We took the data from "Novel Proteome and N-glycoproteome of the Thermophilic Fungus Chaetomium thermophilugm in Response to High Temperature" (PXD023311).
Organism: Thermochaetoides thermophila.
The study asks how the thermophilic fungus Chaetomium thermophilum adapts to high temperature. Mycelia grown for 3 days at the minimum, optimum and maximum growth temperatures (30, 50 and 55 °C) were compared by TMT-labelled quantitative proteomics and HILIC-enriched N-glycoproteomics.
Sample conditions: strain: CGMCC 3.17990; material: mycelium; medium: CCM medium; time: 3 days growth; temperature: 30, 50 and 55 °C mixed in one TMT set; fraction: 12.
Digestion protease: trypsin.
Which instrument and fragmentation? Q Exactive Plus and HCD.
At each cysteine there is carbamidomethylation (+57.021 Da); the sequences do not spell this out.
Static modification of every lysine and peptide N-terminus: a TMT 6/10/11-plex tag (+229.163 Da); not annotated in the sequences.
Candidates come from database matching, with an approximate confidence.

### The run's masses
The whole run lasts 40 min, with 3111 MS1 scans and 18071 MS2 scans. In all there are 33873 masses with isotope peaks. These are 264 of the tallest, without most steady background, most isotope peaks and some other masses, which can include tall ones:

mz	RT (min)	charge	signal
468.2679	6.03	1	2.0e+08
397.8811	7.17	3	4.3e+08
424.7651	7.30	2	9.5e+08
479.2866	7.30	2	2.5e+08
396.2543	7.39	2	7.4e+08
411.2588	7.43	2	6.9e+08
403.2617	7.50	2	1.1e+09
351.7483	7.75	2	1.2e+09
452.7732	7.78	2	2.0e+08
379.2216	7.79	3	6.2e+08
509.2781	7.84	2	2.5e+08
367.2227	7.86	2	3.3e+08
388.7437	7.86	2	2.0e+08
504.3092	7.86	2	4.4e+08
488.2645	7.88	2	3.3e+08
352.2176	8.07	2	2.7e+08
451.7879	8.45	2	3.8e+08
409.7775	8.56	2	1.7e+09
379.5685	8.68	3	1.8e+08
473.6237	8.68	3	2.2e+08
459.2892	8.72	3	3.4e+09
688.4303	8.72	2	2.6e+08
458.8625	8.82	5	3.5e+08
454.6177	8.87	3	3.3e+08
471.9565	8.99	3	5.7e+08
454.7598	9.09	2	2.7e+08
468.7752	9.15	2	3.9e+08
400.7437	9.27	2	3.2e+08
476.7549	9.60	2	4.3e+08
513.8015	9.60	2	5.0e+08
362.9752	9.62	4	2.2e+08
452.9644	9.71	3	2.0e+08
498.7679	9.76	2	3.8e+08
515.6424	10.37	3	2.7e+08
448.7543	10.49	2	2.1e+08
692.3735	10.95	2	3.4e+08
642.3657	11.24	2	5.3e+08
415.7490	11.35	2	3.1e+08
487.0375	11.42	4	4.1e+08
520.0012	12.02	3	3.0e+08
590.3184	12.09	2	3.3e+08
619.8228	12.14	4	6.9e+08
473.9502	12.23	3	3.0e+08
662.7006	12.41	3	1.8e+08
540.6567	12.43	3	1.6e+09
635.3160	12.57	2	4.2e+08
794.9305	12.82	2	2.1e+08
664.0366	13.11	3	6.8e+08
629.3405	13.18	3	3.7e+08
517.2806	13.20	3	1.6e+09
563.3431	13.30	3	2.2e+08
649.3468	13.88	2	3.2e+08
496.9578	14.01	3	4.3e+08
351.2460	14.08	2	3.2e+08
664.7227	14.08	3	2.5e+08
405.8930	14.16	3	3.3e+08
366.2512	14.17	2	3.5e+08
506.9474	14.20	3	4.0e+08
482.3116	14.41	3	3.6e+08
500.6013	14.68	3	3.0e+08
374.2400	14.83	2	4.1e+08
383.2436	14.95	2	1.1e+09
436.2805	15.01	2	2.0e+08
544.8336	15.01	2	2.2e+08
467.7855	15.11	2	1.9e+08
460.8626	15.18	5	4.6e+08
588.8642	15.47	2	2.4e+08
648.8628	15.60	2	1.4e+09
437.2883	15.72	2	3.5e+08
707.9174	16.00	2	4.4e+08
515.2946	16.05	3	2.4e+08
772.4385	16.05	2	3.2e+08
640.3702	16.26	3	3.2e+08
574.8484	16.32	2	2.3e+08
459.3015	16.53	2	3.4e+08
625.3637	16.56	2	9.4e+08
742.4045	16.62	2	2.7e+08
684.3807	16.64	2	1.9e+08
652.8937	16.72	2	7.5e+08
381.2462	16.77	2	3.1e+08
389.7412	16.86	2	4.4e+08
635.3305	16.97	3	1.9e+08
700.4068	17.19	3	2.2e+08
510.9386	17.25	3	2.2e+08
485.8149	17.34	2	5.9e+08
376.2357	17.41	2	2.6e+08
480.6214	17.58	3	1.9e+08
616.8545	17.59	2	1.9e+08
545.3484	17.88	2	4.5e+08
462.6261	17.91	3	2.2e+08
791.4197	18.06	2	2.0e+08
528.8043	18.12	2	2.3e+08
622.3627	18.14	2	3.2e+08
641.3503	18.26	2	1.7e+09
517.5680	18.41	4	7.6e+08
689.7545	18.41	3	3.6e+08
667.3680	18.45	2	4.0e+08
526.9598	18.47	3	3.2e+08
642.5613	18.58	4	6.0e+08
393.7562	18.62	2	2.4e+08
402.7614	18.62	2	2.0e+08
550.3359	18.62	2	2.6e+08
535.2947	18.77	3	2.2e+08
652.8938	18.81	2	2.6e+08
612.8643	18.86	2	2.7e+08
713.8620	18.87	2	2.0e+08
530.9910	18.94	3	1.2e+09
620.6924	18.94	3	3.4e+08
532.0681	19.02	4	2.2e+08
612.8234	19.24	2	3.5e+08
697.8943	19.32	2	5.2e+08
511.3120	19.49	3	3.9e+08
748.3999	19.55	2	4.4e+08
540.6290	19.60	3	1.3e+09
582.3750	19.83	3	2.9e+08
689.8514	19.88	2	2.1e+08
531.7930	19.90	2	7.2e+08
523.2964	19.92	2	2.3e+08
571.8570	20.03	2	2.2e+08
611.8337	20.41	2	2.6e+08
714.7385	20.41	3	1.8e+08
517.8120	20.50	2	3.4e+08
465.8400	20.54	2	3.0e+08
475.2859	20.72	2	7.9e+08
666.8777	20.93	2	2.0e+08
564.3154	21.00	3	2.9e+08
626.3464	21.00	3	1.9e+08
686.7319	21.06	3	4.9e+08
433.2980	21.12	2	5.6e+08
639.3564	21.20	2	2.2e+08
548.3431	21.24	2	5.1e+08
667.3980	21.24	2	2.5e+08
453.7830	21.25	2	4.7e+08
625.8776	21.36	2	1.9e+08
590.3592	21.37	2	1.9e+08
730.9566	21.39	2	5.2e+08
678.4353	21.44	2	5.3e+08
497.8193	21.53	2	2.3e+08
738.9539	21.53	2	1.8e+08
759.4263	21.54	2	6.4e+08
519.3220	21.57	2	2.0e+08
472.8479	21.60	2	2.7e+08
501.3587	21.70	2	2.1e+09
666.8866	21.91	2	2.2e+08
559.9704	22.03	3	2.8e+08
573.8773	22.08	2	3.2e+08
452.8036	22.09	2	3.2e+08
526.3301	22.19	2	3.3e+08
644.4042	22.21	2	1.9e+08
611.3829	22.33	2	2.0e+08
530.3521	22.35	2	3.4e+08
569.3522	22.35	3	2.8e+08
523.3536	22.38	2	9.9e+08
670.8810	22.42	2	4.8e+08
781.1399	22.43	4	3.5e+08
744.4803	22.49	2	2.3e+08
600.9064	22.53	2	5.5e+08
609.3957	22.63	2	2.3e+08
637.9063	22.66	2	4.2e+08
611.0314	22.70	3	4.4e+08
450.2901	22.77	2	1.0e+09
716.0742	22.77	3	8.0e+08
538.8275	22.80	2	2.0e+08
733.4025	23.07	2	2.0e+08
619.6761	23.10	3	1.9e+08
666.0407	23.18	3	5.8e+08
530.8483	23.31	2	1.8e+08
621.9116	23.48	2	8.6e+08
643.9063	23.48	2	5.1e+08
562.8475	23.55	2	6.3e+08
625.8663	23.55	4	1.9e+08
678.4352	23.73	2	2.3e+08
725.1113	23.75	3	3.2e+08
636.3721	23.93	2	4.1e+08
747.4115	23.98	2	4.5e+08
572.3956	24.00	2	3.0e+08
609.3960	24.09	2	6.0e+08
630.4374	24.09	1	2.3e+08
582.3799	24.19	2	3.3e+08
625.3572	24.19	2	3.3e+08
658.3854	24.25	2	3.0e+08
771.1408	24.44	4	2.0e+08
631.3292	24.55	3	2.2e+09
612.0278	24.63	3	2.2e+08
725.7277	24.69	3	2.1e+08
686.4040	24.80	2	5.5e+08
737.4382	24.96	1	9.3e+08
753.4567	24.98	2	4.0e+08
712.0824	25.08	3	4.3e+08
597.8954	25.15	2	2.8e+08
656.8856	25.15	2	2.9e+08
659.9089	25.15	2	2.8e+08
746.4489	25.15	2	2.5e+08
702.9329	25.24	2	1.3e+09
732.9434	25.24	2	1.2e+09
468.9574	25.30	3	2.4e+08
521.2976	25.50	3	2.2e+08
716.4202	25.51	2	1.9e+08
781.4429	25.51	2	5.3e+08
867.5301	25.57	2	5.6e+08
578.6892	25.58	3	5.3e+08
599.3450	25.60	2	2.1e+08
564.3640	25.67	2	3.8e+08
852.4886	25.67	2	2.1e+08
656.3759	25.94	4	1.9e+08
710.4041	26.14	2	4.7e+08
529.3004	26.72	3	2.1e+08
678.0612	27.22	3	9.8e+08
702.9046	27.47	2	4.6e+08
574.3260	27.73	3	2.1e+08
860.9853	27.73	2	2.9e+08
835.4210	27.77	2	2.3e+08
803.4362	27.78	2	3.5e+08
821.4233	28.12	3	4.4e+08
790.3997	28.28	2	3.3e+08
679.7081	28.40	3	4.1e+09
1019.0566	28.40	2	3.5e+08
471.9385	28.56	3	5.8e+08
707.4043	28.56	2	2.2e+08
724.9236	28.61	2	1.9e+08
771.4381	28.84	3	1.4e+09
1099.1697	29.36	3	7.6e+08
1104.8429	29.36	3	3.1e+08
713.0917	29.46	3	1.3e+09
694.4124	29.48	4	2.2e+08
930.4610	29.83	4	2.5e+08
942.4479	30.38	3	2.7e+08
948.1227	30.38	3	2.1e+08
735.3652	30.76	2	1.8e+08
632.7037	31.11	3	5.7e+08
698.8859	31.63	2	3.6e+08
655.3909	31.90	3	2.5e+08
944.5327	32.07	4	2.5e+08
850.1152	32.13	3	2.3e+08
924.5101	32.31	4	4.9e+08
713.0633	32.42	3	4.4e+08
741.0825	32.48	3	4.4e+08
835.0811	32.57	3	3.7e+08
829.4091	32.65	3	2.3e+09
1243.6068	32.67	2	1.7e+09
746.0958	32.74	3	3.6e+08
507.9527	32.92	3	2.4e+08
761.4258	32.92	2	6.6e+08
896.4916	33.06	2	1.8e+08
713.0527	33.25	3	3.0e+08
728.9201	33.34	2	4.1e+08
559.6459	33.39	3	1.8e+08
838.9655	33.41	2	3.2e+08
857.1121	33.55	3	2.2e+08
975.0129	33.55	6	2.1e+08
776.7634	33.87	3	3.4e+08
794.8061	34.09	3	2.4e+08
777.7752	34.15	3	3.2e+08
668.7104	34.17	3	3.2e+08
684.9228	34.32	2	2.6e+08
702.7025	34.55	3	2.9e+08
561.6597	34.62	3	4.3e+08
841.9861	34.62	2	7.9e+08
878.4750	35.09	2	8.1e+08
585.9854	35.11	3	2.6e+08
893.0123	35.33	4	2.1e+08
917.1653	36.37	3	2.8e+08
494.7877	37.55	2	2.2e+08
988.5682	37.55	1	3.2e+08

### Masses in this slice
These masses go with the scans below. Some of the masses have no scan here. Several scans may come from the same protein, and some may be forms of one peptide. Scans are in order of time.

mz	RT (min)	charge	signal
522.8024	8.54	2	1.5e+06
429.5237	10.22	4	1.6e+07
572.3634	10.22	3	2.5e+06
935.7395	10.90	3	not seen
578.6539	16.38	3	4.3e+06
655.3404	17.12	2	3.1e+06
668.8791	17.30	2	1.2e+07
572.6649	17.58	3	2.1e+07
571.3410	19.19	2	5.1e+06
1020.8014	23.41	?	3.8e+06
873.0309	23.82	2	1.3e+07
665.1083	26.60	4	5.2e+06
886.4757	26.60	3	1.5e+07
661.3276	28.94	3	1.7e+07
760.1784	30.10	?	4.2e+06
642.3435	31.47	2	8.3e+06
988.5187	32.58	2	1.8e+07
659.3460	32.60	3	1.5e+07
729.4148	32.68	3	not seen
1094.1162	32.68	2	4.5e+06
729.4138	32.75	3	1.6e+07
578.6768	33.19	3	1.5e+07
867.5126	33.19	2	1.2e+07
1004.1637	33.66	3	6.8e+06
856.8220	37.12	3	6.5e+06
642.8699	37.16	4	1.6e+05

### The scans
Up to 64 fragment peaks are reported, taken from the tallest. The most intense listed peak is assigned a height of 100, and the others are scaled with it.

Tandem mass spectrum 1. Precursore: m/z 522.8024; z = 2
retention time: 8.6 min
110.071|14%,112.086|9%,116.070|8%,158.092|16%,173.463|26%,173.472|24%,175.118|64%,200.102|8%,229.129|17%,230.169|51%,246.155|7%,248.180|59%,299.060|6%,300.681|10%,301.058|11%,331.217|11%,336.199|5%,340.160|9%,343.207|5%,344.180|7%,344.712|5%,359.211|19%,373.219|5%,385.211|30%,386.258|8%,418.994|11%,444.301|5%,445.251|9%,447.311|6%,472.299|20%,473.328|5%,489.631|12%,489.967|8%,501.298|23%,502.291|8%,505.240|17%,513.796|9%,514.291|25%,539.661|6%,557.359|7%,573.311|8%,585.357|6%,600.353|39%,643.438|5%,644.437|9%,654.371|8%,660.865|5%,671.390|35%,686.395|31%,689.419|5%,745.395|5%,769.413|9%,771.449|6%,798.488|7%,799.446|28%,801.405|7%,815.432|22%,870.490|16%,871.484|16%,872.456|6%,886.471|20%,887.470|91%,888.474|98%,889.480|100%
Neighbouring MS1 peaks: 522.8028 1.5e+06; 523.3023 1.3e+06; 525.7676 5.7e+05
Matched peaks:
  112.086 Imm-R-NH3
  158.092 y1-NH3
  175.118 y1
  229.129 y2-NH3
  230.169 tag ion
  246.155 y2
  331.217 a1
  359.211 b1
  444.301 a2
  445.251 y4
  472.299 b2
  513.796 precursor-H2O^2
  514.291 precursor-NH3^2
  573.311 y5
  600.353 b3
  654.371 b4-NH3
  671.390 b4
  686.395 y6
  771.449 a5
  799.446 b5
  870.490 b6
Assignment: EIQAQAR (secure, 99%)

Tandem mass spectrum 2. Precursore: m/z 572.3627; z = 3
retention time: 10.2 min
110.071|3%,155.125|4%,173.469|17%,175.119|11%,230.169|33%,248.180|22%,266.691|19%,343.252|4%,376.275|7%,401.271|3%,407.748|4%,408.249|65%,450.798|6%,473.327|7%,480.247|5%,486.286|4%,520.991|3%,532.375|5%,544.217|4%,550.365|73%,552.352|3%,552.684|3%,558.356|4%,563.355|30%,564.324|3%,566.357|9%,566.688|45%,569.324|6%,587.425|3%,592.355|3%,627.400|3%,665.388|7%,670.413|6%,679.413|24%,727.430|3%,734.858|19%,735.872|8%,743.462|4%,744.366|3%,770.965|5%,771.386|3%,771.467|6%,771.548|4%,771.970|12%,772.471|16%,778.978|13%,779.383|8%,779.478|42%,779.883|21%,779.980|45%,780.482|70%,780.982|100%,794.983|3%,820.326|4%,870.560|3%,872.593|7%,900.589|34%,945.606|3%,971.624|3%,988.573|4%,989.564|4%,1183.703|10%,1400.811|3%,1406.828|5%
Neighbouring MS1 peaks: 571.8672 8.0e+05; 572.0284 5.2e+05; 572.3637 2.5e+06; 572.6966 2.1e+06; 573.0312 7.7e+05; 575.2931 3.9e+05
Matched peaks:
  230.169 tag ion
  266.691 y2^2
  376.275 y1
  408.249 y5^2
  450.798 b4^2
  532.375 y2
  566.357 precursor-H2O^3
  566.688 precursor-NH3^3
  587.425 b1
  592.355 b7^2
  727.430 y4-NH3
  771.548 b3
  872.593 a4
  900.589 b4
  971.624 b5
  1183.703 b7
Assignment: KLAEAPDRK (secure, 99%)

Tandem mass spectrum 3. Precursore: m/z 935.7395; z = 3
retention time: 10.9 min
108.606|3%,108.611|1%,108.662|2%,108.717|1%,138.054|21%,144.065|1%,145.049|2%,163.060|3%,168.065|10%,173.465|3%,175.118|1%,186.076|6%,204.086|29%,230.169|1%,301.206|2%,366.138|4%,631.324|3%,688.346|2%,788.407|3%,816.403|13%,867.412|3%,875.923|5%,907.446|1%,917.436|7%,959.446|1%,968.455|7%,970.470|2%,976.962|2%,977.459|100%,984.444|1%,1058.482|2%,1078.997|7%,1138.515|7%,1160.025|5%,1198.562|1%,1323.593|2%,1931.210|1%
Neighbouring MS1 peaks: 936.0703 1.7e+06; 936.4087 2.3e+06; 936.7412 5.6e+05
Matched peaks:
  138.054 oxonium HexNAc fragment
  144.065 oxonium HexNAc fragment
  168.065 oxonium HexNAc-2H2O
  175.118 y1
  186.076 oxonium HexNAc-H2O
  204.086 oxonium HexNAc
  230.169 tag ion
  301.206 b1
  366.138 oxonium HexHexNAc
  631.324 b4
  688.346 b5
  788.407 a6
  816.403 b6
  875.923 Y0^2
  917.436 y8-H2O
  970.470 b8
  977.459 Y1^2
  1078.997 Y2^2
  1160.025 Y3^2
  1198.562 b10
Assignment: ANSEGQPGPMTYN[Glycan:HexNAc2Hex4]R (probable, 90%)

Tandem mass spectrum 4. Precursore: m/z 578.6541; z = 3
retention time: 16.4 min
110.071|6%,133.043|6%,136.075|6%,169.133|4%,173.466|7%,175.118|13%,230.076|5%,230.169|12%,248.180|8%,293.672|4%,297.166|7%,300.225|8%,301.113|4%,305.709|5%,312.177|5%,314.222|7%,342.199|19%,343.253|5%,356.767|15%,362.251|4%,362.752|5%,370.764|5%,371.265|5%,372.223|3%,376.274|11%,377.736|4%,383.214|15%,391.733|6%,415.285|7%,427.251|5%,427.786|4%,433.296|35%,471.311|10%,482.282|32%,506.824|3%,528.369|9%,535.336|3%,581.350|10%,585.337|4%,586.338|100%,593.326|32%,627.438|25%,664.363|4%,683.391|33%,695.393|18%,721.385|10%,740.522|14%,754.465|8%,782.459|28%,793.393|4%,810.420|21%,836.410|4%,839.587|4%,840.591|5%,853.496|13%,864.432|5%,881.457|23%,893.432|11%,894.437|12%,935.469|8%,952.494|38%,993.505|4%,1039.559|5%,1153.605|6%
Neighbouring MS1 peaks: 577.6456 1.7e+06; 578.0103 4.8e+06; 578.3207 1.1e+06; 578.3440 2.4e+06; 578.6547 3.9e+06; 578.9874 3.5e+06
Matched peaks:
  110.071 Imm-H
  175.118 y1
  230.076 DN internal
  230.169 tag ion
  301.113 ADN internal
  312.177 y2
  343.253 b1
  383.214 y3
  471.311 b2
  482.282 y4
  581.350 y5
  586.338 b3
  683.391 b4
  695.393 y6
  754.465 a5
  782.459 b5
  793.393 y7-NH3
  810.420 y7
  853.496 b6
  864.432 y8-NH3
  881.457 y8
  935.469 y9-NH3
  952.494 y9
  1039.559 b8
  1153.605 b9
Assignment: LQDPVAADNVVAHR (secure, 99%)

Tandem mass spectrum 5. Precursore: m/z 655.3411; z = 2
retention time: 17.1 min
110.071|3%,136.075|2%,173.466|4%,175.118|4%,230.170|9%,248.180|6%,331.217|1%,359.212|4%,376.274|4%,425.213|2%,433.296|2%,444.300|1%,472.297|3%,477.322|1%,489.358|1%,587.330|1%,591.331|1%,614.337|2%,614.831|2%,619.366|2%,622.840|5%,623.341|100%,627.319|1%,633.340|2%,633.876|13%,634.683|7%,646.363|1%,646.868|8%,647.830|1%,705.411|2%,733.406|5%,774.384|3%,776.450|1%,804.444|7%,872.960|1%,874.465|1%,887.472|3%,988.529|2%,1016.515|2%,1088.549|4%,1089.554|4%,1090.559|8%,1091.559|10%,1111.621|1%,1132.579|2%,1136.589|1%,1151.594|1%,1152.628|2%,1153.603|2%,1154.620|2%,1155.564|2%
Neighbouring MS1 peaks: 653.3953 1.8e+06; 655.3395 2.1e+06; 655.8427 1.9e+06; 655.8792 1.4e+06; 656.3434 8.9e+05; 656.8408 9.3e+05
Matched peaks:
  175.118 y1
  230.170 tag ion
  331.217 a1
  359.212 b1
  444.300 a2
  472.297 b2
  619.366 b3
  623.341 precursor-CH4SO^2
  627.319 y6-CH4SO
  705.411 a4
  733.406 b4
  774.384 y7-CH4SO
  776.450 a5
  804.444 b5
  887.472 y8-CH4SO
  988.529 b7
Assignment: EIFNAPSM[Oxidation]R (probable, 90%)

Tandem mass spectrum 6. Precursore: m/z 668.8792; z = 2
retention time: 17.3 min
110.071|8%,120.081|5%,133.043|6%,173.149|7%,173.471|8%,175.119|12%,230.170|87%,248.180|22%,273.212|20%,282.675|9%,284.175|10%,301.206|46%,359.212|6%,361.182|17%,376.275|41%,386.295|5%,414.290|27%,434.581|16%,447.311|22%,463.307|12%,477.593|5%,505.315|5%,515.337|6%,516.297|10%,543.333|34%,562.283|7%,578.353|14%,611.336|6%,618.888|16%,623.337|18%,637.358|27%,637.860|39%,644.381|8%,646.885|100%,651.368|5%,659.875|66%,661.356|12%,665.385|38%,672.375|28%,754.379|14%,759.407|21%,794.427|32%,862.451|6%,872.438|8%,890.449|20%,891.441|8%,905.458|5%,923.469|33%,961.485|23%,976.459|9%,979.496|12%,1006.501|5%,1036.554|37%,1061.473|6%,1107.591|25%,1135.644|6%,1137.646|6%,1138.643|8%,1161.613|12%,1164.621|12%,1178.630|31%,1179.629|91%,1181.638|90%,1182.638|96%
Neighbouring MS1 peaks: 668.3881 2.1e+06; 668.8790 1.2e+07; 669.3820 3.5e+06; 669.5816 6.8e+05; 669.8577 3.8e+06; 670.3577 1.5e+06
Matched peaks:
  230.170 tag ion
  273.212 a1
  301.206 b1
  376.275 y1
  386.295 a2
  414.290 b2
  447.311 y2
  515.337 a3
  543.333 b3
  578.353 y3
  644.381 a4
  659.875 precursor-H2O^2
  665.385 y4
  672.375 b4
  759.407 b5
  794.427 y5
  862.451 a6
  872.438 b6-H2O
  890.449 b6
  905.458 y6-H2O
  923.469 y6
  961.485 b7
  1036.554 y7
Assignment: ALEESMAK (secure, 99%)

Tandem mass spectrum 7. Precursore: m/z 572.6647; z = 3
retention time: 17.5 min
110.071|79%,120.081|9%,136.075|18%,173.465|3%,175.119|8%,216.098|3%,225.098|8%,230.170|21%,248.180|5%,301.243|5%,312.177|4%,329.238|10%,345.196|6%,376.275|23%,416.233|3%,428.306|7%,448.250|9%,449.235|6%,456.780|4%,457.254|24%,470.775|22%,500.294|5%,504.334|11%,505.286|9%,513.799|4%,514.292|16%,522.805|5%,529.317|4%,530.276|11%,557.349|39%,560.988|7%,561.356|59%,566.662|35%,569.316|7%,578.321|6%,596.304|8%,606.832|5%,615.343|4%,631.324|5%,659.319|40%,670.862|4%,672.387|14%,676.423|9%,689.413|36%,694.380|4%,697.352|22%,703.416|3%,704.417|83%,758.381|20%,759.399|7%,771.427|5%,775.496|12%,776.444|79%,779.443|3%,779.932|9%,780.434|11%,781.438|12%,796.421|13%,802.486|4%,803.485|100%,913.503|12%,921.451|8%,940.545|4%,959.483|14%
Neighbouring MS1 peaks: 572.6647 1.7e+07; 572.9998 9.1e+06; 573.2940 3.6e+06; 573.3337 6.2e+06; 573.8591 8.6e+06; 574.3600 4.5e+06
Matched peaks:
  110.071 Imm-H
  120.081 Imm-F
  216.098 SQ internal
  225.098 HS internal
  230.170 tag ion
  301.243 a1
  329.238 b1
  376.275 y1
  428.306 b2
  448.250 y6-H2O^2
  457.254 y6^2
  470.775 b6^2
  504.334 y2
  505.286 b7-H2O^2
  514.292 b7^2
  557.349 b3
  561.356 y3
  566.662 precursor-H2O^3
  569.316 b8-H2O^2
  578.321 b8^2
  606.832 b9^2
  670.862 b10^2
  672.387 y4-NH3
  676.423 a4
  689.413 y4
  694.380 y10^2
  704.417 b4
  776.444 y5
  803.485 b5
  913.503 y6
  940.545 b6
Assignment: VVEFVHSQGQK (probable, 95%) or VIDFVHSQGQK (outside chance, 5%)

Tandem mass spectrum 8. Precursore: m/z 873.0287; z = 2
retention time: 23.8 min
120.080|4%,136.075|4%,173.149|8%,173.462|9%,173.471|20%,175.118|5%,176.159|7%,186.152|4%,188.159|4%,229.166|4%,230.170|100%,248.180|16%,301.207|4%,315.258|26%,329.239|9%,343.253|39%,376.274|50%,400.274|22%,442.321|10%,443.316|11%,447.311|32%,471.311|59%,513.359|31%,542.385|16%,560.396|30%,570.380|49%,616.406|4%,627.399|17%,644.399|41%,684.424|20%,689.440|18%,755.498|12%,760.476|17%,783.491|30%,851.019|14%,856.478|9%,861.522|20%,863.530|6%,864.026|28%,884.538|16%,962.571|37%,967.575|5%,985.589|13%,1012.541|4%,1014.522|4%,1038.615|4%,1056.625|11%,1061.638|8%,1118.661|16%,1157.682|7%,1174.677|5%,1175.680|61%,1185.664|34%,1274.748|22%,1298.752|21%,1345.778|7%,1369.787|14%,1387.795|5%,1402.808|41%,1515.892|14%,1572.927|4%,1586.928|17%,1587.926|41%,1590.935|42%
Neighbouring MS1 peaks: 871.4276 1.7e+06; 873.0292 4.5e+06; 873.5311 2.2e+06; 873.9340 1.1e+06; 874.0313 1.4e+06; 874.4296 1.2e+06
Matched peaks:
  230.170 tag ion
  315.258 a1
  343.253 b1
  376.274 y1
  400.274 b2
  443.316 a3
  447.311 y2
  471.311 b3
  542.385 y3-H2O
  560.396 y3
  570.380 b4
  627.399 b5
  684.424 b6
  689.440 y4
  755.498 a7
  760.476 y5
  783.491 b7
  861.522 y6
  864.026 precursor-H2O^2
  884.538 b8
  962.571 y7
  967.575 b9-H2O
  985.589 b9
  1038.615 b10-H2O
  1056.625 b10
  1061.638 y8
  1118.661 y9
  1175.680 y10
  1185.664 b11
  1274.748 y11
  1298.752 b12
  1345.778 y12
  1369.787 b13
  1402.808 y13
Assignment: IGAVGGVTTAELAK (secure, 99%)

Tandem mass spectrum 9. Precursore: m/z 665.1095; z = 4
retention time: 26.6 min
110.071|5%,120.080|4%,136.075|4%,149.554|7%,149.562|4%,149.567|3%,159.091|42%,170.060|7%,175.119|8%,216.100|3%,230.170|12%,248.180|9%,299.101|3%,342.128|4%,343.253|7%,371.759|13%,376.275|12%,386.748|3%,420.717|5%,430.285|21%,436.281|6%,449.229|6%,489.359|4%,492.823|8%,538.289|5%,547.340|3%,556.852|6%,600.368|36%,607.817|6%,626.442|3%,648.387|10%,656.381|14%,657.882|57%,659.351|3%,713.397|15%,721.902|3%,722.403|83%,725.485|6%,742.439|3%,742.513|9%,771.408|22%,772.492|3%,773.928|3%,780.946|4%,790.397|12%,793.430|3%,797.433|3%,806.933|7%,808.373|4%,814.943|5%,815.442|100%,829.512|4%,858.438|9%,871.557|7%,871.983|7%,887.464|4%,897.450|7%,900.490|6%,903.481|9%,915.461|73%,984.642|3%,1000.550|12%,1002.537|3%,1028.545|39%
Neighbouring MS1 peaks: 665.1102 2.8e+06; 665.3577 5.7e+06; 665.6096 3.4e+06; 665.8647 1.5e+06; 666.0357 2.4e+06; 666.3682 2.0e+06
Matched peaks:
  159.091 Imm-W
  175.119 y1
  230.170 tag ion
  342.128 PED internal
  343.253 b1
  371.759 y4^2
  430.285 b2
  436.281 y5^2
  492.823 y6^2
  556.852 y7^2
  600.368 y8^2
  656.381 b4
  657.882 y9^2
  713.397 y10-H2O^2
  722.403 y10^2
  725.485 y4-NH3
  742.513 y4
  771.408 b5
  806.933 y11-NH3^2
  815.442 y11^2
  858.438 b6
  871.557 y5
  871.983 y12^2
  887.464 a7
  897.450 b7-H2O
  900.490 y13^2
  915.461 b7
  984.642 y6
  1000.550 a8
  1028.545 b8
Assignment: ISPEDSGLWEDSQIEPLKR (secure, 99%)

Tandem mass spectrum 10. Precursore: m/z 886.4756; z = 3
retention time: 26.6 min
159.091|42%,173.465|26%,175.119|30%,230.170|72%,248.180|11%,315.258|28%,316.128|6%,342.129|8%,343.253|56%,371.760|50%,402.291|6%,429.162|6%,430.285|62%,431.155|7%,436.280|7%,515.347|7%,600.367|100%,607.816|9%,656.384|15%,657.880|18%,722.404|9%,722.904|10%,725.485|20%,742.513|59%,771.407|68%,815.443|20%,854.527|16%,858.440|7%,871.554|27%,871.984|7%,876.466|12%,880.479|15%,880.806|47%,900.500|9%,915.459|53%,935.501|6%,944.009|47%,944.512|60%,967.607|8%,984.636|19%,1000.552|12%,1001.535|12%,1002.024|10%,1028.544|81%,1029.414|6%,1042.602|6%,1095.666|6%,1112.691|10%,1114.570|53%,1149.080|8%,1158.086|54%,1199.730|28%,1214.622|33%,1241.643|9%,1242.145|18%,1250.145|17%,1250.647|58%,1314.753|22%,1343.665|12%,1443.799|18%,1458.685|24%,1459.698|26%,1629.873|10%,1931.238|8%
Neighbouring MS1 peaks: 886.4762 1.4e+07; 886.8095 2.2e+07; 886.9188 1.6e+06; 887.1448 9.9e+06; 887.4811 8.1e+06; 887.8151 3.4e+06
The same neutral mass as scan 9, in a different charge state and at about the same time. Recurring here: that scan's y5^2, y6, y8^2, y9^2, y10^2, y11^2, y12^2 and y13^2.
Matched peaks:
  159.091 Imm-W
  175.119 y1
  230.170 tag ion
  315.258 a1
  316.128 WE internal
  342.129 PED internal
  343.253 b1
  371.760 y4^2
  402.291 a2
  429.162 SPED internal
  430.285 b2
  431.155 WED internal
  436.280 y5^2
  515.347 y2-NH3
  600.367 y8^2
  656.384 b4
  657.880 y9^2
  722.404 y10^2
  722.904 y10^2+i
  725.485 y4-NH3
  742.513 y4
  771.407 b5
  815.443 y11^2
  854.527 y5-NH3
  858.440 b6
  871.554 y5
  871.984 y12^2
  880.479 precursor-H2O^3
  880.806 precursor-NH3^3
  900.500 y13^2
  915.459 b7
  935.501 y14-NH3^2
  944.009 y14^2
  944.512 y14^2+i
  967.607 y6-NH3
  984.636 y6
  1000.552 a8
  1028.544 b8
  1095.666 y7-NH3
  1112.691 y7
  1114.570 y17^2
  1149.080 y18-H2O^2
  1158.086 y18^2
  1199.730 y8
  1214.622 b9
  1242.145 b18^2
  1314.753 y9
  1343.665 b10
  1443.799 y10
  1458.685 b11
  1459.698 b11+i
  1629.873 y11
Assignment: ISPEDSGLWEDSQIEPLKR (secure, 99%)

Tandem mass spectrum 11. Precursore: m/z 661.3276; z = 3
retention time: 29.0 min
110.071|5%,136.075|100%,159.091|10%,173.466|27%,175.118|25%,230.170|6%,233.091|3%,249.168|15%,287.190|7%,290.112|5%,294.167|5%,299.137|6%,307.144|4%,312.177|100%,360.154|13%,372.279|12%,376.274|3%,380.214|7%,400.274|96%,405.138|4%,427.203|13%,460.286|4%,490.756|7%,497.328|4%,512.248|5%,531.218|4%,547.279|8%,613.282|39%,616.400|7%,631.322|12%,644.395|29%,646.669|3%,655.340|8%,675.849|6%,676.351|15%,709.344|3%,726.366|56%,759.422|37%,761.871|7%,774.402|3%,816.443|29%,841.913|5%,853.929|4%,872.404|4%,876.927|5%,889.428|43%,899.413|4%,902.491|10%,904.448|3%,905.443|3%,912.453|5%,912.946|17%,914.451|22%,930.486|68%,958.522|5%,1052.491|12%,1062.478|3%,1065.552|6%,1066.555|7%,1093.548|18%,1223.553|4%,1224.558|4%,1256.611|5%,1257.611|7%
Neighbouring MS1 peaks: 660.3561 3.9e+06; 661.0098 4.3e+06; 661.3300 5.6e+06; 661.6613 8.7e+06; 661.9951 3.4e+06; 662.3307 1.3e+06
Matched peaks:
  110.071 Imm-H
  136.075 Imm-Y
  159.091 Imm-W
  175.118 y1
  230.170 tag ion
  287.190 b1
  294.167 y2-H2O
  307.144 y4^2
  312.177 y2
  360.154 PFD internal
  372.279 a2
  400.274 b2
  427.203 y3
  497.328 b3
  531.218 PFDGN internal
  613.282 y4
  616.400 a4
  644.395 b4
  709.344 y5-NH3
  726.366 y5
  759.422 b5
  816.443 b6
  872.404 y6-NH3
  889.428 y6
  902.491 a7
  930.486 b7
  1052.491 y7
  1065.552 a8
  1066.555 a8+i
  1093.548 b8
  1223.553 y9
  1224.558 y9+i
  1256.611 b9
  1257.611 b9+i
Assignment: GLPFDGNYYLWDHR (secure, 99%)

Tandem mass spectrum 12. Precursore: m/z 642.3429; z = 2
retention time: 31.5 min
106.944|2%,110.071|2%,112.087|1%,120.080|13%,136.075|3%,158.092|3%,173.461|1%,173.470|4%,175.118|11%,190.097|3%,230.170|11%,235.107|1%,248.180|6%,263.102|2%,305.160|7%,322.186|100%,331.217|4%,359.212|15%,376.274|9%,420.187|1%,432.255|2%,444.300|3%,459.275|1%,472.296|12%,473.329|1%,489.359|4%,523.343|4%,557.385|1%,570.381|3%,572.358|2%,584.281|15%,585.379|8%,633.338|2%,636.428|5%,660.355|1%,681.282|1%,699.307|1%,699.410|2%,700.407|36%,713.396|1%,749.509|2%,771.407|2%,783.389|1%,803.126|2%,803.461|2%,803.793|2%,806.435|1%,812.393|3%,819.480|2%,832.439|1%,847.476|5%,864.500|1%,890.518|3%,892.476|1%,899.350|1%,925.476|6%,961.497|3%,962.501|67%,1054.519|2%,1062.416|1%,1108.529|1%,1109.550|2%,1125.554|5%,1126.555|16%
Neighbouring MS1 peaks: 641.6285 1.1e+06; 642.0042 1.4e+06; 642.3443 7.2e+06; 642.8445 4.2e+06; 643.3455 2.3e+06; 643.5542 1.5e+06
Matched peaks:
  112.087 Imm-R-NH3
  120.080 Imm-F
  158.092 y1-NH3
  175.118 y1
  230.170 tag ion
  235.107 DF-CO internal
  263.102 DF internal
  305.160 y2-NH3
  322.186 y2
  331.217 a1
  359.212 b1
  420.187 y3-NH3
  444.300 a2
  472.296 b2
  557.385 a3
  584.281 y4
  585.379 b3
  633.338 precursor-H2O^2
  699.307 y5
  700.407 b4
  812.393 y6
  819.480 a5
  847.476 b5
  925.476 y7
  962.501 b6
Assignment: EILDFDFR (secure, 99%)

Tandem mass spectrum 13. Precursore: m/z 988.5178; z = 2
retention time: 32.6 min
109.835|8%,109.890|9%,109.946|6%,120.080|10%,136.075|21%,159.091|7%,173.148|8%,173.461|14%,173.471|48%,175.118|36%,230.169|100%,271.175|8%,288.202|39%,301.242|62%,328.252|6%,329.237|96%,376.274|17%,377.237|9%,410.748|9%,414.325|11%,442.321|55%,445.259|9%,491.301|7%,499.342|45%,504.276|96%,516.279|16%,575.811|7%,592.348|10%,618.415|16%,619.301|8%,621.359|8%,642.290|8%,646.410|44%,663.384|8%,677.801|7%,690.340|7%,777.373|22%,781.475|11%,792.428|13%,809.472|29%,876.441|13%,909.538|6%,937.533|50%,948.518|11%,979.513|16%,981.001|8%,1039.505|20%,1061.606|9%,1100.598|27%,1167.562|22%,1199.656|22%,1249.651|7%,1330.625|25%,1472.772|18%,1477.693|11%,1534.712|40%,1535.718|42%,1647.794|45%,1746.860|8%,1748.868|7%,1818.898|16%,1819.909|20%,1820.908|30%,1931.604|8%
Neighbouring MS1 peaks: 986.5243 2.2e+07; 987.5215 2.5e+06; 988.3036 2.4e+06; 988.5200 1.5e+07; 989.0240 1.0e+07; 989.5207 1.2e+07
Matched peaks:
  120.080 Imm-F
  136.075 Imm-Y
  175.118 y1
  230.169 tag ion
  271.175 y2-NH3
  288.202 y2
  301.242 a1
  329.237 b1
  414.325 a2
  442.321 b2
  499.342 b3
  504.276 y4
  618.415 a4
  619.301 y5
  646.410 b4
  690.340 y6
  777.373 y7
  781.475 a5
  809.472 b5
  876.441 y8
  909.538 a6
  937.533 b6
  979.513 precursor-H2O^2
  1039.505 y9
  1100.598 b7
  1167.562 y10
  1199.656 b8
  1330.625 y11
  1477.693 y12
  1534.712 y13
  1535.718 y13+i
  1647.794 y14
Assignment: VLGFYQYVSADSELR (secure, 99%)

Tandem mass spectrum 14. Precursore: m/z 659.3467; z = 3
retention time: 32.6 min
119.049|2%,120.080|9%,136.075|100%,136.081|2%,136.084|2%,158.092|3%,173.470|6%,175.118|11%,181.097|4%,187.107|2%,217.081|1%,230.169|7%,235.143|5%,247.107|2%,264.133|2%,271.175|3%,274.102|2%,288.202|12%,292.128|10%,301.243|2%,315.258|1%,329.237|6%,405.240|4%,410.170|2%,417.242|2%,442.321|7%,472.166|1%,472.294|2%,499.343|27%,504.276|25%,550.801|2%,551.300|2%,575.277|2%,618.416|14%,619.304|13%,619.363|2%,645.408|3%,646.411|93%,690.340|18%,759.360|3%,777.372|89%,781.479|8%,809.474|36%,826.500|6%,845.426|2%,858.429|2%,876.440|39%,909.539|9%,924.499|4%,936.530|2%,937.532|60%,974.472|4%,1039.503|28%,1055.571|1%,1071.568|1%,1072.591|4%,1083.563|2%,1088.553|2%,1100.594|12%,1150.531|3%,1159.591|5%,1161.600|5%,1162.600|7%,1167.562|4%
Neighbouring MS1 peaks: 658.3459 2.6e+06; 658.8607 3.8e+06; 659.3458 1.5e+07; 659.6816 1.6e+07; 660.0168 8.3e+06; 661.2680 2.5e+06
Same neutral mass as scan 13, at another charge and at about the same time. Shared peaks include that scan's y2, y4, y5, y6, y7, y8, y9 and y10.
Matched peaks:
  120.080 Imm-F
  136.075 Imm-Y
  158.092 y1-NH3
  175.118 y1
  187.107 VS internal
  217.081 SE internal
  230.169 tag ion
  264.133 YQ-CO internal
  271.175 y2-NH3
  274.102 SAD internal
  288.202 y2
  292.128 YQ internal
  301.243 a1
  329.237 b1
  417.242 y3
  442.321 b2
  499.343 b3
  504.276 y4
  575.277 y10-H2O^2
  618.416 a4
  619.304 y5
  646.411 b4
  690.340 y6
  759.360 y7-H2O
  777.372 y7
  781.479 a5
  809.474 b5
  858.429 y8-H2O
  876.440 y8
  909.539 a6
  937.532 b6
  1039.503 y9
  1083.563 b7-NH3
  1100.594 b7
  1150.531 y10-NH3
  1167.562 y10
Assignment: VLGFYQYVSADSELR (secure, 99%)
Probable co-eluting peptide: IEFFTGFAR, 2+, precursor 658.86. Ions: b2 472.294, b3 619.363, y7 845.426, b6 924.499, y8 974.472, b7 1071.568

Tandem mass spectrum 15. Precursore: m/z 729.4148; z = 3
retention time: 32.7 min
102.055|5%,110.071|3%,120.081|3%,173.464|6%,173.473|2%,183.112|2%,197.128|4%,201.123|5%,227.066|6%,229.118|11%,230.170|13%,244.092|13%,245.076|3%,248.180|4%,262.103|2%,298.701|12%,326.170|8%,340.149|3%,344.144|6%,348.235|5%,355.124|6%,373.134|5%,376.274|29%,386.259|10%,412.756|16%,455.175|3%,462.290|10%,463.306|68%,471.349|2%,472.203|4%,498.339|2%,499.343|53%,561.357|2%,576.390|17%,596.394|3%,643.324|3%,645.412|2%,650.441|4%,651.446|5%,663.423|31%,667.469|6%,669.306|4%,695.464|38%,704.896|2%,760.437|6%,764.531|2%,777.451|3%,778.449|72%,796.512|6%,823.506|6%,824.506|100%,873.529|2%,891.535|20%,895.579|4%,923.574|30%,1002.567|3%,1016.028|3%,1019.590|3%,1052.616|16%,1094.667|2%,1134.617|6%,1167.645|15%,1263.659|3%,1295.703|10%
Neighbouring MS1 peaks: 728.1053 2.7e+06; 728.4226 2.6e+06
Matched peaks:
  102.055 Imm-E
  183.112 SL-H2O internal
  197.128 PV internal
  201.123 SL internal
  227.066 ED-H2O internal
  229.118 VE internal
  230.170 tag ion
  244.092 DQ internal
  245.076 ED internal
  326.170 PVE internal
  344.144 VED internal
  355.124 EDQ-H2O internal
  373.134 EDQ internal
  376.274 y1
  386.259 b2
  463.306 y2
  471.349 a3
  472.203 VEDQ internal
  499.343 b3
  576.390 y3
  596.394 b4
  645.412 y4-H2O
  663.423 y4
  667.469 a5
  669.306 PVEVED internal
  695.464 b5
  760.437 y5-H2O
  778.449 y5
  796.512 a6
  824.506 b6
  873.529 y6-H2O
  891.535 y6
  895.579 a7
  923.574 b7
  1002.567 y7-NH3
  1019.590 y7
  1052.616 b8
  1134.617 y8
  1167.645 b9
  1263.659 y9
  1295.703 b10
Assignment: GVLPVEVEDQIDSLSK (secure, 99%)

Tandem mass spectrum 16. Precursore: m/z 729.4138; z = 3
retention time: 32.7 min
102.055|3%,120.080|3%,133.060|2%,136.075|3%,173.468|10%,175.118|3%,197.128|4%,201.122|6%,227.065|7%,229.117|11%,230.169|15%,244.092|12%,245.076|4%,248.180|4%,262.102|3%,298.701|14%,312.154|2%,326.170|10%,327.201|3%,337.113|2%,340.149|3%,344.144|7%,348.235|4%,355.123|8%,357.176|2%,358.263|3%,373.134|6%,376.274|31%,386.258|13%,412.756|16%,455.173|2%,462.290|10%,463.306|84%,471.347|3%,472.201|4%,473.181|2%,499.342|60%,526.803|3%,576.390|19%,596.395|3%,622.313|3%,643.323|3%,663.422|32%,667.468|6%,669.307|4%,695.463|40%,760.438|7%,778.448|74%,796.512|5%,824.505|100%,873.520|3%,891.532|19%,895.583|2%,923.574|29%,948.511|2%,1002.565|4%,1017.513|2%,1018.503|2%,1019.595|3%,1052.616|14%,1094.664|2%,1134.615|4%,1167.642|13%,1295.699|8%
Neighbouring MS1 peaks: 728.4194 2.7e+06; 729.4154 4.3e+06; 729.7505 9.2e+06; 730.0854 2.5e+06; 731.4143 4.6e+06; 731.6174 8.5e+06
Same precursor as scan 15 and at about the same time. Shared peaks include scan 15's y1, y2, y3, y4, y5, y6, y7 and y8.
Matched peaks:
  102.055 Imm-E
  197.128 PV internal
  201.122 SL internal
  227.065 ED-H2O internal
  229.117 VE internal
  230.169 tag ion
  244.092 DQ internal
  245.076 ED internal
  326.170 PVE internal
  344.144 VED internal
  355.123 EDQ-H2O internal
  357.176 DQI internal
  358.263 a2
  373.134 EDQ internal
  376.274 y1
  386.258 b2
  463.306 y2
  471.347 a3
  472.201 VEDQ internal
  499.342 b3
  576.390 y3
  596.395 b4
  663.422 y4
  667.468 a5
  669.307 PVEVED internal
  695.463 b5
  760.438 y5-H2O
  778.448 y5
  796.512 a6
  824.505 b6
  873.520 y6-H2O
  891.532 y6
  895.583 a7
  923.574 b7
  1002.565 y7-NH3
  1019.595 y7
  1052.616 b8
  1134.615 y8
  1167.642 b9
  1295.699 b10
Assignment: GVLPVEVEDQIDSLSK (secure, 99%)

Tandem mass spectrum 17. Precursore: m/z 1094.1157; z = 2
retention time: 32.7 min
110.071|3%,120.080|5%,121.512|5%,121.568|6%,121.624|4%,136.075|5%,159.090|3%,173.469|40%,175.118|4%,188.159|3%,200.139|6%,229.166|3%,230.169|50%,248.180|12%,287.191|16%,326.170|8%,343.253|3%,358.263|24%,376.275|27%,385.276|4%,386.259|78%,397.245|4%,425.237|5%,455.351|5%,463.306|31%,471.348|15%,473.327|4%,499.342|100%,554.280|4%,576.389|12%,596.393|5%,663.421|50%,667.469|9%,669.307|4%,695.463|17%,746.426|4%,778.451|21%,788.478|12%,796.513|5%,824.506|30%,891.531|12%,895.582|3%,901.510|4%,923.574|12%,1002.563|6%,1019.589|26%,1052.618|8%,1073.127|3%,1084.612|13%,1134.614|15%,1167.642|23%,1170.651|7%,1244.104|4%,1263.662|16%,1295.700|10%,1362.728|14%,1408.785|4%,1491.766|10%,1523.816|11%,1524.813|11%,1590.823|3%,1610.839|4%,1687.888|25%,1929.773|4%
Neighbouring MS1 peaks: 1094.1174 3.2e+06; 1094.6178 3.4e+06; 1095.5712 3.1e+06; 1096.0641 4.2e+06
Matched peaks:
  230.169 tag ion
  287.191 b1
  326.170 PVE internal
  358.263 a2
  376.275 y1
  386.259 b2
  425.237 PVEV internal
  463.306 y2
  471.348 a3
  499.342 b3
  554.280 PVEVE internal
  576.389 y3
  596.393 b4
  663.421 y4
  667.469 a5
  669.307 PVEVED internal
  695.463 b5
  778.451 y5
  796.513 a6
  824.506 b6
  891.531 y6
  895.582 a7
  923.574 b7
  1002.563 y7-NH3
  1019.589 y7
  1052.618 b8
  1084.612 precursor-H2O^2
  1134.614 y8
  1167.642 b9
  1263.662 y9
  1295.700 b10
  1362.728 y10
  1408.785 b11
  1491.766 y11
  1523.816 b12
  1524.813 b12+i
  1590.823 y12
  1610.839 b13
  1687.888 y13
Assignment: GVLPVEVEDQIDSLSK isolated at M+1 (secure, 99%)

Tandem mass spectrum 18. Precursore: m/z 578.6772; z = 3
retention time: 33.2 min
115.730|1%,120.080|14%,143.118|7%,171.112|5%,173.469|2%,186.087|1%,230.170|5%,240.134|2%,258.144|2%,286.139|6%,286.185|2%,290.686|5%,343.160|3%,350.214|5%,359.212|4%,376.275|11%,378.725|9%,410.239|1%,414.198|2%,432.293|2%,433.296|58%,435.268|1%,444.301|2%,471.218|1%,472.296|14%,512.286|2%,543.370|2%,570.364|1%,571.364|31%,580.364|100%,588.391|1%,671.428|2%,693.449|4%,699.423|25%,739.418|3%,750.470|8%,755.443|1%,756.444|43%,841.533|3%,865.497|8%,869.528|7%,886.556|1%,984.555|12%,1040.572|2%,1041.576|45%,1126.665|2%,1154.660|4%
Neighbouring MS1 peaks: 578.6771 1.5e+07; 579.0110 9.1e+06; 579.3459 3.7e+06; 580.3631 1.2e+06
Matched peaks:
  120.080 Imm-F
  143.118 GL-CO internal
  171.112 GL internal
  186.087 QG internal
  230.170 tag ion
  286.139 GLD internal
  290.686 y3^2
  343.160 GLDG internal
  359.212 b1
  376.275 y1
  414.198 QGLD internal
  433.296 y2
  444.301 a2
  472.296 b2
  543.370 a3
  571.364 b3
  580.364 y3
  671.428 a4
  693.449 y4
  699.423 b4
  739.418 b5-NH3
  750.470 y5
  756.444 b5
  841.533 a6
  865.497 y6
  869.528 b6
  984.555 b7
  1041.576 b8
  1126.665 a9
  1154.660 b9
Assignment: ELVQGLDGIFGK (secure, 99%)

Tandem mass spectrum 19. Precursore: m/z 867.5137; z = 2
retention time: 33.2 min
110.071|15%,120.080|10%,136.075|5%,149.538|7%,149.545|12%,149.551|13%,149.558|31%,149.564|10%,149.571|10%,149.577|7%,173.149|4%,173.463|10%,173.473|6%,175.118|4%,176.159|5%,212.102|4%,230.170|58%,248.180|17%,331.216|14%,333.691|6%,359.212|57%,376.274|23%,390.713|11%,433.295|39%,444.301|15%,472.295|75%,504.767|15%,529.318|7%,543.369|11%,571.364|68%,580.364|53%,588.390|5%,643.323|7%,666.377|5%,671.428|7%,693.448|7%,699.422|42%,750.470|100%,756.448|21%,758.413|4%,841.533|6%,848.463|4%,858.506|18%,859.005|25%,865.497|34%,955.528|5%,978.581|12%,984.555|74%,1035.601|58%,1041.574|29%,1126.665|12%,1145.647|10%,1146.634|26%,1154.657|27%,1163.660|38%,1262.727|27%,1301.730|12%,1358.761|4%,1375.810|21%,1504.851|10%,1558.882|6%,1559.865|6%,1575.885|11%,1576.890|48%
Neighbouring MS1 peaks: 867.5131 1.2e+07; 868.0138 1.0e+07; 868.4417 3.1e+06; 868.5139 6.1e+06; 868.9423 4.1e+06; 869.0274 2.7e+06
The same neutral mass as scan 18, in a different charge state and at about the same time. Shared peaks include scan 18's b8, b9, y1, y2, y3, y4, y5 and y6.
Matched peaks:
  120.080 Imm-F
  230.170 tag ion
  331.216 a1
  359.212 b1
  376.274 y1
  433.295 y2
  444.301 a2
  472.295 b2
  543.369 a3
  571.364 b3
  580.364 y3
  671.428 a4
  693.448 y4
  699.422 b4
  750.470 y5
  756.448 b5
  848.463 y6-NH3
  858.506 precursor-H2O^2
  859.005 precursor-NH3^2
  865.497 y6
  978.581 y7
  984.555 b7
  1035.601 y8
  1041.574 b8
  1126.665 a9
  1145.647 y9-H2O
  1146.634 y9-NH3
  1154.657 b9
  1163.660 y9
  1262.727 y10
  1301.730 b10
  1375.810 y11
Assignment: ELVQGLDGIFGK (secure, 99%)

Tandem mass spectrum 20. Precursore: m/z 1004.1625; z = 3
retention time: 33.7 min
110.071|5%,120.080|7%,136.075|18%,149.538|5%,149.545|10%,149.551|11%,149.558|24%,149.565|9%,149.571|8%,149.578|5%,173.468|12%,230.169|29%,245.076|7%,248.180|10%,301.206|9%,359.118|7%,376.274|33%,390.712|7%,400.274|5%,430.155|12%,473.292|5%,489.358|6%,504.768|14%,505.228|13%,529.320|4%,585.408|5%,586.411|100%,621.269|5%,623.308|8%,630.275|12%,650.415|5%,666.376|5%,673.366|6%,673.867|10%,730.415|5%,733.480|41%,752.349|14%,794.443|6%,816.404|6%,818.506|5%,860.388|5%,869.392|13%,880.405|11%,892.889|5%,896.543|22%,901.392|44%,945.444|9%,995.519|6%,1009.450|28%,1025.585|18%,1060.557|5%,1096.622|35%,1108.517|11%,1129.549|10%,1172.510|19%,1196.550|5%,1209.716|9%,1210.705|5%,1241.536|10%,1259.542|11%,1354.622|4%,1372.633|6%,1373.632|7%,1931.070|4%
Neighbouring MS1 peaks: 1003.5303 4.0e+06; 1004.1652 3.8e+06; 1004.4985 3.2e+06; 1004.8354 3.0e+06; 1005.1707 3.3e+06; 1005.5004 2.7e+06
Matched peaks:
  120.080 Imm-F
  136.075 Imm-Y
  230.169 tag ion
  245.076 DE internal
  359.118 DEN internal
  376.274 y1
  430.155 DENA internal
  489.358 y2
  586.411 y3
  623.308 b3
  733.480 y4
  752.349 b4
  816.404 b5-CH4SO
  880.405 b5
  896.543 y5
  1009.450 b6
  1025.585 y6
  1096.622 y7
  1108.517 b7-CH4SO
  1172.510 b7
  1241.536 b8-H2O
  1259.542 b8
  1354.622 b9-H2O
  1372.633 b9
  1373.632 b9+i
Assignment: M[Oxidation]M[Oxidation]VEQEYSIDENAIAEYFPLK (secure, 99%)

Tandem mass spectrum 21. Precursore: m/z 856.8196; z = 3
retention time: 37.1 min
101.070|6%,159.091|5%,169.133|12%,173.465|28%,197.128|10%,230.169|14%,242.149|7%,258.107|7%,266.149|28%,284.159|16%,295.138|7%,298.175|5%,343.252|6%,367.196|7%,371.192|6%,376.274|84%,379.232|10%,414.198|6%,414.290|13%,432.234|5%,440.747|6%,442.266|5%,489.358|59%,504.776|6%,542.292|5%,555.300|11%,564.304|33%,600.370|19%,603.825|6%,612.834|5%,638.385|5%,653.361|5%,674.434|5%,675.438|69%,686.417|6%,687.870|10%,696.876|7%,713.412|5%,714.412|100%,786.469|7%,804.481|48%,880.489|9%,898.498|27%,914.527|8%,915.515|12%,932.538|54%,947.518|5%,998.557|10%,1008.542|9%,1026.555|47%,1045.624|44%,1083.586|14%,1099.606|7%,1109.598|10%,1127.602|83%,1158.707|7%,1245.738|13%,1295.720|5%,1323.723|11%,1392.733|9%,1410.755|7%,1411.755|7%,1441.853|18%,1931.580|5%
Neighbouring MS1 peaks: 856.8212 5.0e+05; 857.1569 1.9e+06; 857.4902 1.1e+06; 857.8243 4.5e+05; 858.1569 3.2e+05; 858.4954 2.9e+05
Matched peaks:
  101.070 Imm-Q
  159.091 Imm-W
  169.133 PV-CO internal
  197.128 PV internal
  230.169 tag ion
  242.149 LQ internal
  258.107 QE internal
  266.149 PVS-H2O internal
  284.159 PVS internal
  298.175 TPV internal
  343.252 b1
  371.192 LQE internal
  376.274 y1
  414.198 PSQT internal
  414.290 b2
  442.266 SILQ internal
  489.358 y2
  600.370 b3
  638.385 PVSILQ internal
  675.438 y3
  686.417 a4
  714.412 b4
  786.469 y4-H2O
  804.481 y4
  880.489 b6-H2O
  898.498 b6
  914.527 y5-H2O
  915.515 y5-NH3
  932.538 y5
  998.557 a7
  1008.542 b7-H2O
  1026.555 b7
  1045.624 y6
  1099.606 a8
  1109.598 b8-H2O
  1127.602 b8
  1158.707 y7
  1245.738 y8
  1295.720 a10
  1323.723 b10
  1392.733 b11-H2O
  1410.755 b11
  1411.755 b11+i
  1441.853 y10
Assignment: LAWNPSQTPVSILQEWIK (secure, 99%)

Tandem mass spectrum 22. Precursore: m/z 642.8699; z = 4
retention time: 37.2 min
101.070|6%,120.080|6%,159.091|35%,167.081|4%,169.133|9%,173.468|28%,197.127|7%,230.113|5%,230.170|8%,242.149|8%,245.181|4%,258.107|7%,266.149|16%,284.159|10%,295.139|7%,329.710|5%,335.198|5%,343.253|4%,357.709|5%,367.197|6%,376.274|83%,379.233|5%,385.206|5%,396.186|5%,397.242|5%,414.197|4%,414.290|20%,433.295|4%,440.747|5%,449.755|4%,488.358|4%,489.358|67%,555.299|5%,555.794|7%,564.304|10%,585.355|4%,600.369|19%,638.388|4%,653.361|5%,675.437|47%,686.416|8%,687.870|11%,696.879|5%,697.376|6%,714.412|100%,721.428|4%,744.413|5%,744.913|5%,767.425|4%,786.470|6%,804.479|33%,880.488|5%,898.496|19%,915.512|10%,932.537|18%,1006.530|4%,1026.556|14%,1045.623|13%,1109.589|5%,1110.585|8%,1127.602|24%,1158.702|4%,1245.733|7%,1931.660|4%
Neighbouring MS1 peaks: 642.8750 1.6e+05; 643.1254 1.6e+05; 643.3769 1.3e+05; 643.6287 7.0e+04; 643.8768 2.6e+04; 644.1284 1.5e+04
The same neutral mass as scan 21, at another charge and at about the same time. Shared peaks include that scan's y1, y2, y3, y4, y5, y6, y7 and y8.
Matched peaks:
  101.070 Imm-Q
  159.091 Imm-W
  169.133 PV-CO internal
  197.127 PV internal
  230.113 QT internal
  230.170 tag ion
  242.149 LQ internal
  245.181 y2^2
  258.107 QE internal
  266.149 PVS-H2O internal
  284.159 PVS internal
  329.710 y3-NH3^2
  343.253 b1
  376.274 y1
  385.206 TPVS internal
  397.242 PVSI internal
  414.197 PSQT internal
  414.290 b2
  489.358 y2
  600.369 b3
  638.388 PVSILQ internal
  675.437 y3
  686.416 a4
  714.412 b4
  721.428 y10^2
  786.470 y4-H2O
  804.479 y4
  880.488 b6-H2O
  898.496 b6
  915.512 y5-NH3
  932.537 y5
  1026.556 b7
  1045.623 y6
  1109.589 b8-H2O
  1127.602 b8
  1158.702 y7
  1245.733 y8
Assignment: LAWNPSQTPVSILQEWIK (secure, 99%)

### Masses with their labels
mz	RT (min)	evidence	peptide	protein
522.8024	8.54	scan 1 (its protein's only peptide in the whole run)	EIQAQAR	ATP dependent RNA helicase (Dob1)-like protein (G0RZ64) (rests on one peptide)
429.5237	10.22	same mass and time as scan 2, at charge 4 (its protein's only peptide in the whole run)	KLAEAPDRK	Thiosulfate sulfurtransferase-like protein (G0S8G2) (rests on one peptide)
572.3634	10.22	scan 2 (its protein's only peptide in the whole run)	KLAEAPDRK	Thiosulfate sulfurtransferase-like protein (G0S8G2) (rests on one peptide)
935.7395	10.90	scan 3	ANSEGQPGPMTYN[Glycan:HexNAc2Hex4]R	aguA
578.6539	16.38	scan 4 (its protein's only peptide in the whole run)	LQDPVAADNVVAHR	Uncharacterized protein (G0SC49) (rests on one peptide)
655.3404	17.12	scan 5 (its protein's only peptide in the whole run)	EIFNAPSM[Oxidation]R	Uncharacterized protein (G0SAW6) (rests on one peptide)
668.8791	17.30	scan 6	ALEESMAK	Uncharacterized protein (G0SCD5)
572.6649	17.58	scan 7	VVEFVHSQGQK	NADH:flavin oxidoreductase/NADH oxidase N-terminal domain-containing protein (G0SDS9)
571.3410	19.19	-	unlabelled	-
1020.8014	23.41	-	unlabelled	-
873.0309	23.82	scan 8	IGAVGGVTTAELAK	NADH:flavin oxidoreductase/NADH oxidase N-terminal domain-containing protein (G0SDS9)
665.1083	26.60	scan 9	ISPEDSGLWEDSQIEPLKR	NADH:flavin oxidoreductase/NADH oxidase N-terminal domain-containing protein (G0SDS9)
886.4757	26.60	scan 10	ISPEDSGLWEDSQIEPLKR	NADH:flavin oxidoreductase/NADH oxidase N-terminal domain-containing protein (G0SDS9)
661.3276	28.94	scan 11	GLPFDGNYYLWDHR	Metalloendopeptidase-like protein (G0S7K9)
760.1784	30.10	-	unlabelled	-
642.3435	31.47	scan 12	EILDFDFR	aguA
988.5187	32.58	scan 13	VLGFYQYVSADSELR	Metalloendopeptidase-like protein (G0S7K9)
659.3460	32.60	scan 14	VLGFYQYVSADSELR	Metalloendopeptidase-like protein (G0S7K9)
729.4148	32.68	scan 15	GVLPVEVEDQIDSLSK	Uncharacterized protein (G0SCD5)
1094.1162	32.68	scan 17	GVLPVEVEDQIDSLSK isolated at M+1	Uncharacterized protein (G0SCD5)
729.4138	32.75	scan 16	GVLPVEVEDQIDSLSK	Uncharacterized protein (G0SCD5)
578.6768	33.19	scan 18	ELVQGLDGIFGK	aguA
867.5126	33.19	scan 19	ELVQGLDGIFGK	aguA
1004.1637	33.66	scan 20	M[Oxidation]M[Oxidation]VEQEYSIDENAIAEYFPLK	Metalloendopeptidase-like protein (G0S7K9)
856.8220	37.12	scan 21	LAWNPSQTPVSILQEWIK	aguA
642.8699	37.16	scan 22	LAWNPSQTPVSILQEWIK	aguA

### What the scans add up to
- Scans 3, 12, 18, 19, 21 and 22: 4 peptides of Alpha-glucuronidase (aguA, G0S1X2, Chaetomium thermophilum). These scans cover residues 61-72, 305-318, 434-441 and 493-510 of its 852 residues.
- Scans 6, 15, 16 and 17: 2 peptides of Uncharacterized protein (CTHT_0056830, G0SCD5, Chaetomium thermophilum). These scans cover residues 205-220 and 487-494 of its 497 residues.
- Scans 7, 8, 9 and 10: 3 peptides of NADH:flavin oxidoreductase/NADH oxidase N-terminal domain-containing protein (CTHT_0052870, G0SDS9, Chaetomium thermophilum). These scans cover residues 104-133 and 351-364 of its 419 residues.
- Scans 11, 13, 14 and 20: 3 peptides of Metalloendopeptidase-like protein (CTHT_0036690, G0S7K9, Chaetomium thermophilum). These scans cover residues 74-88, 341-354 and 359-379 of its 722 residues.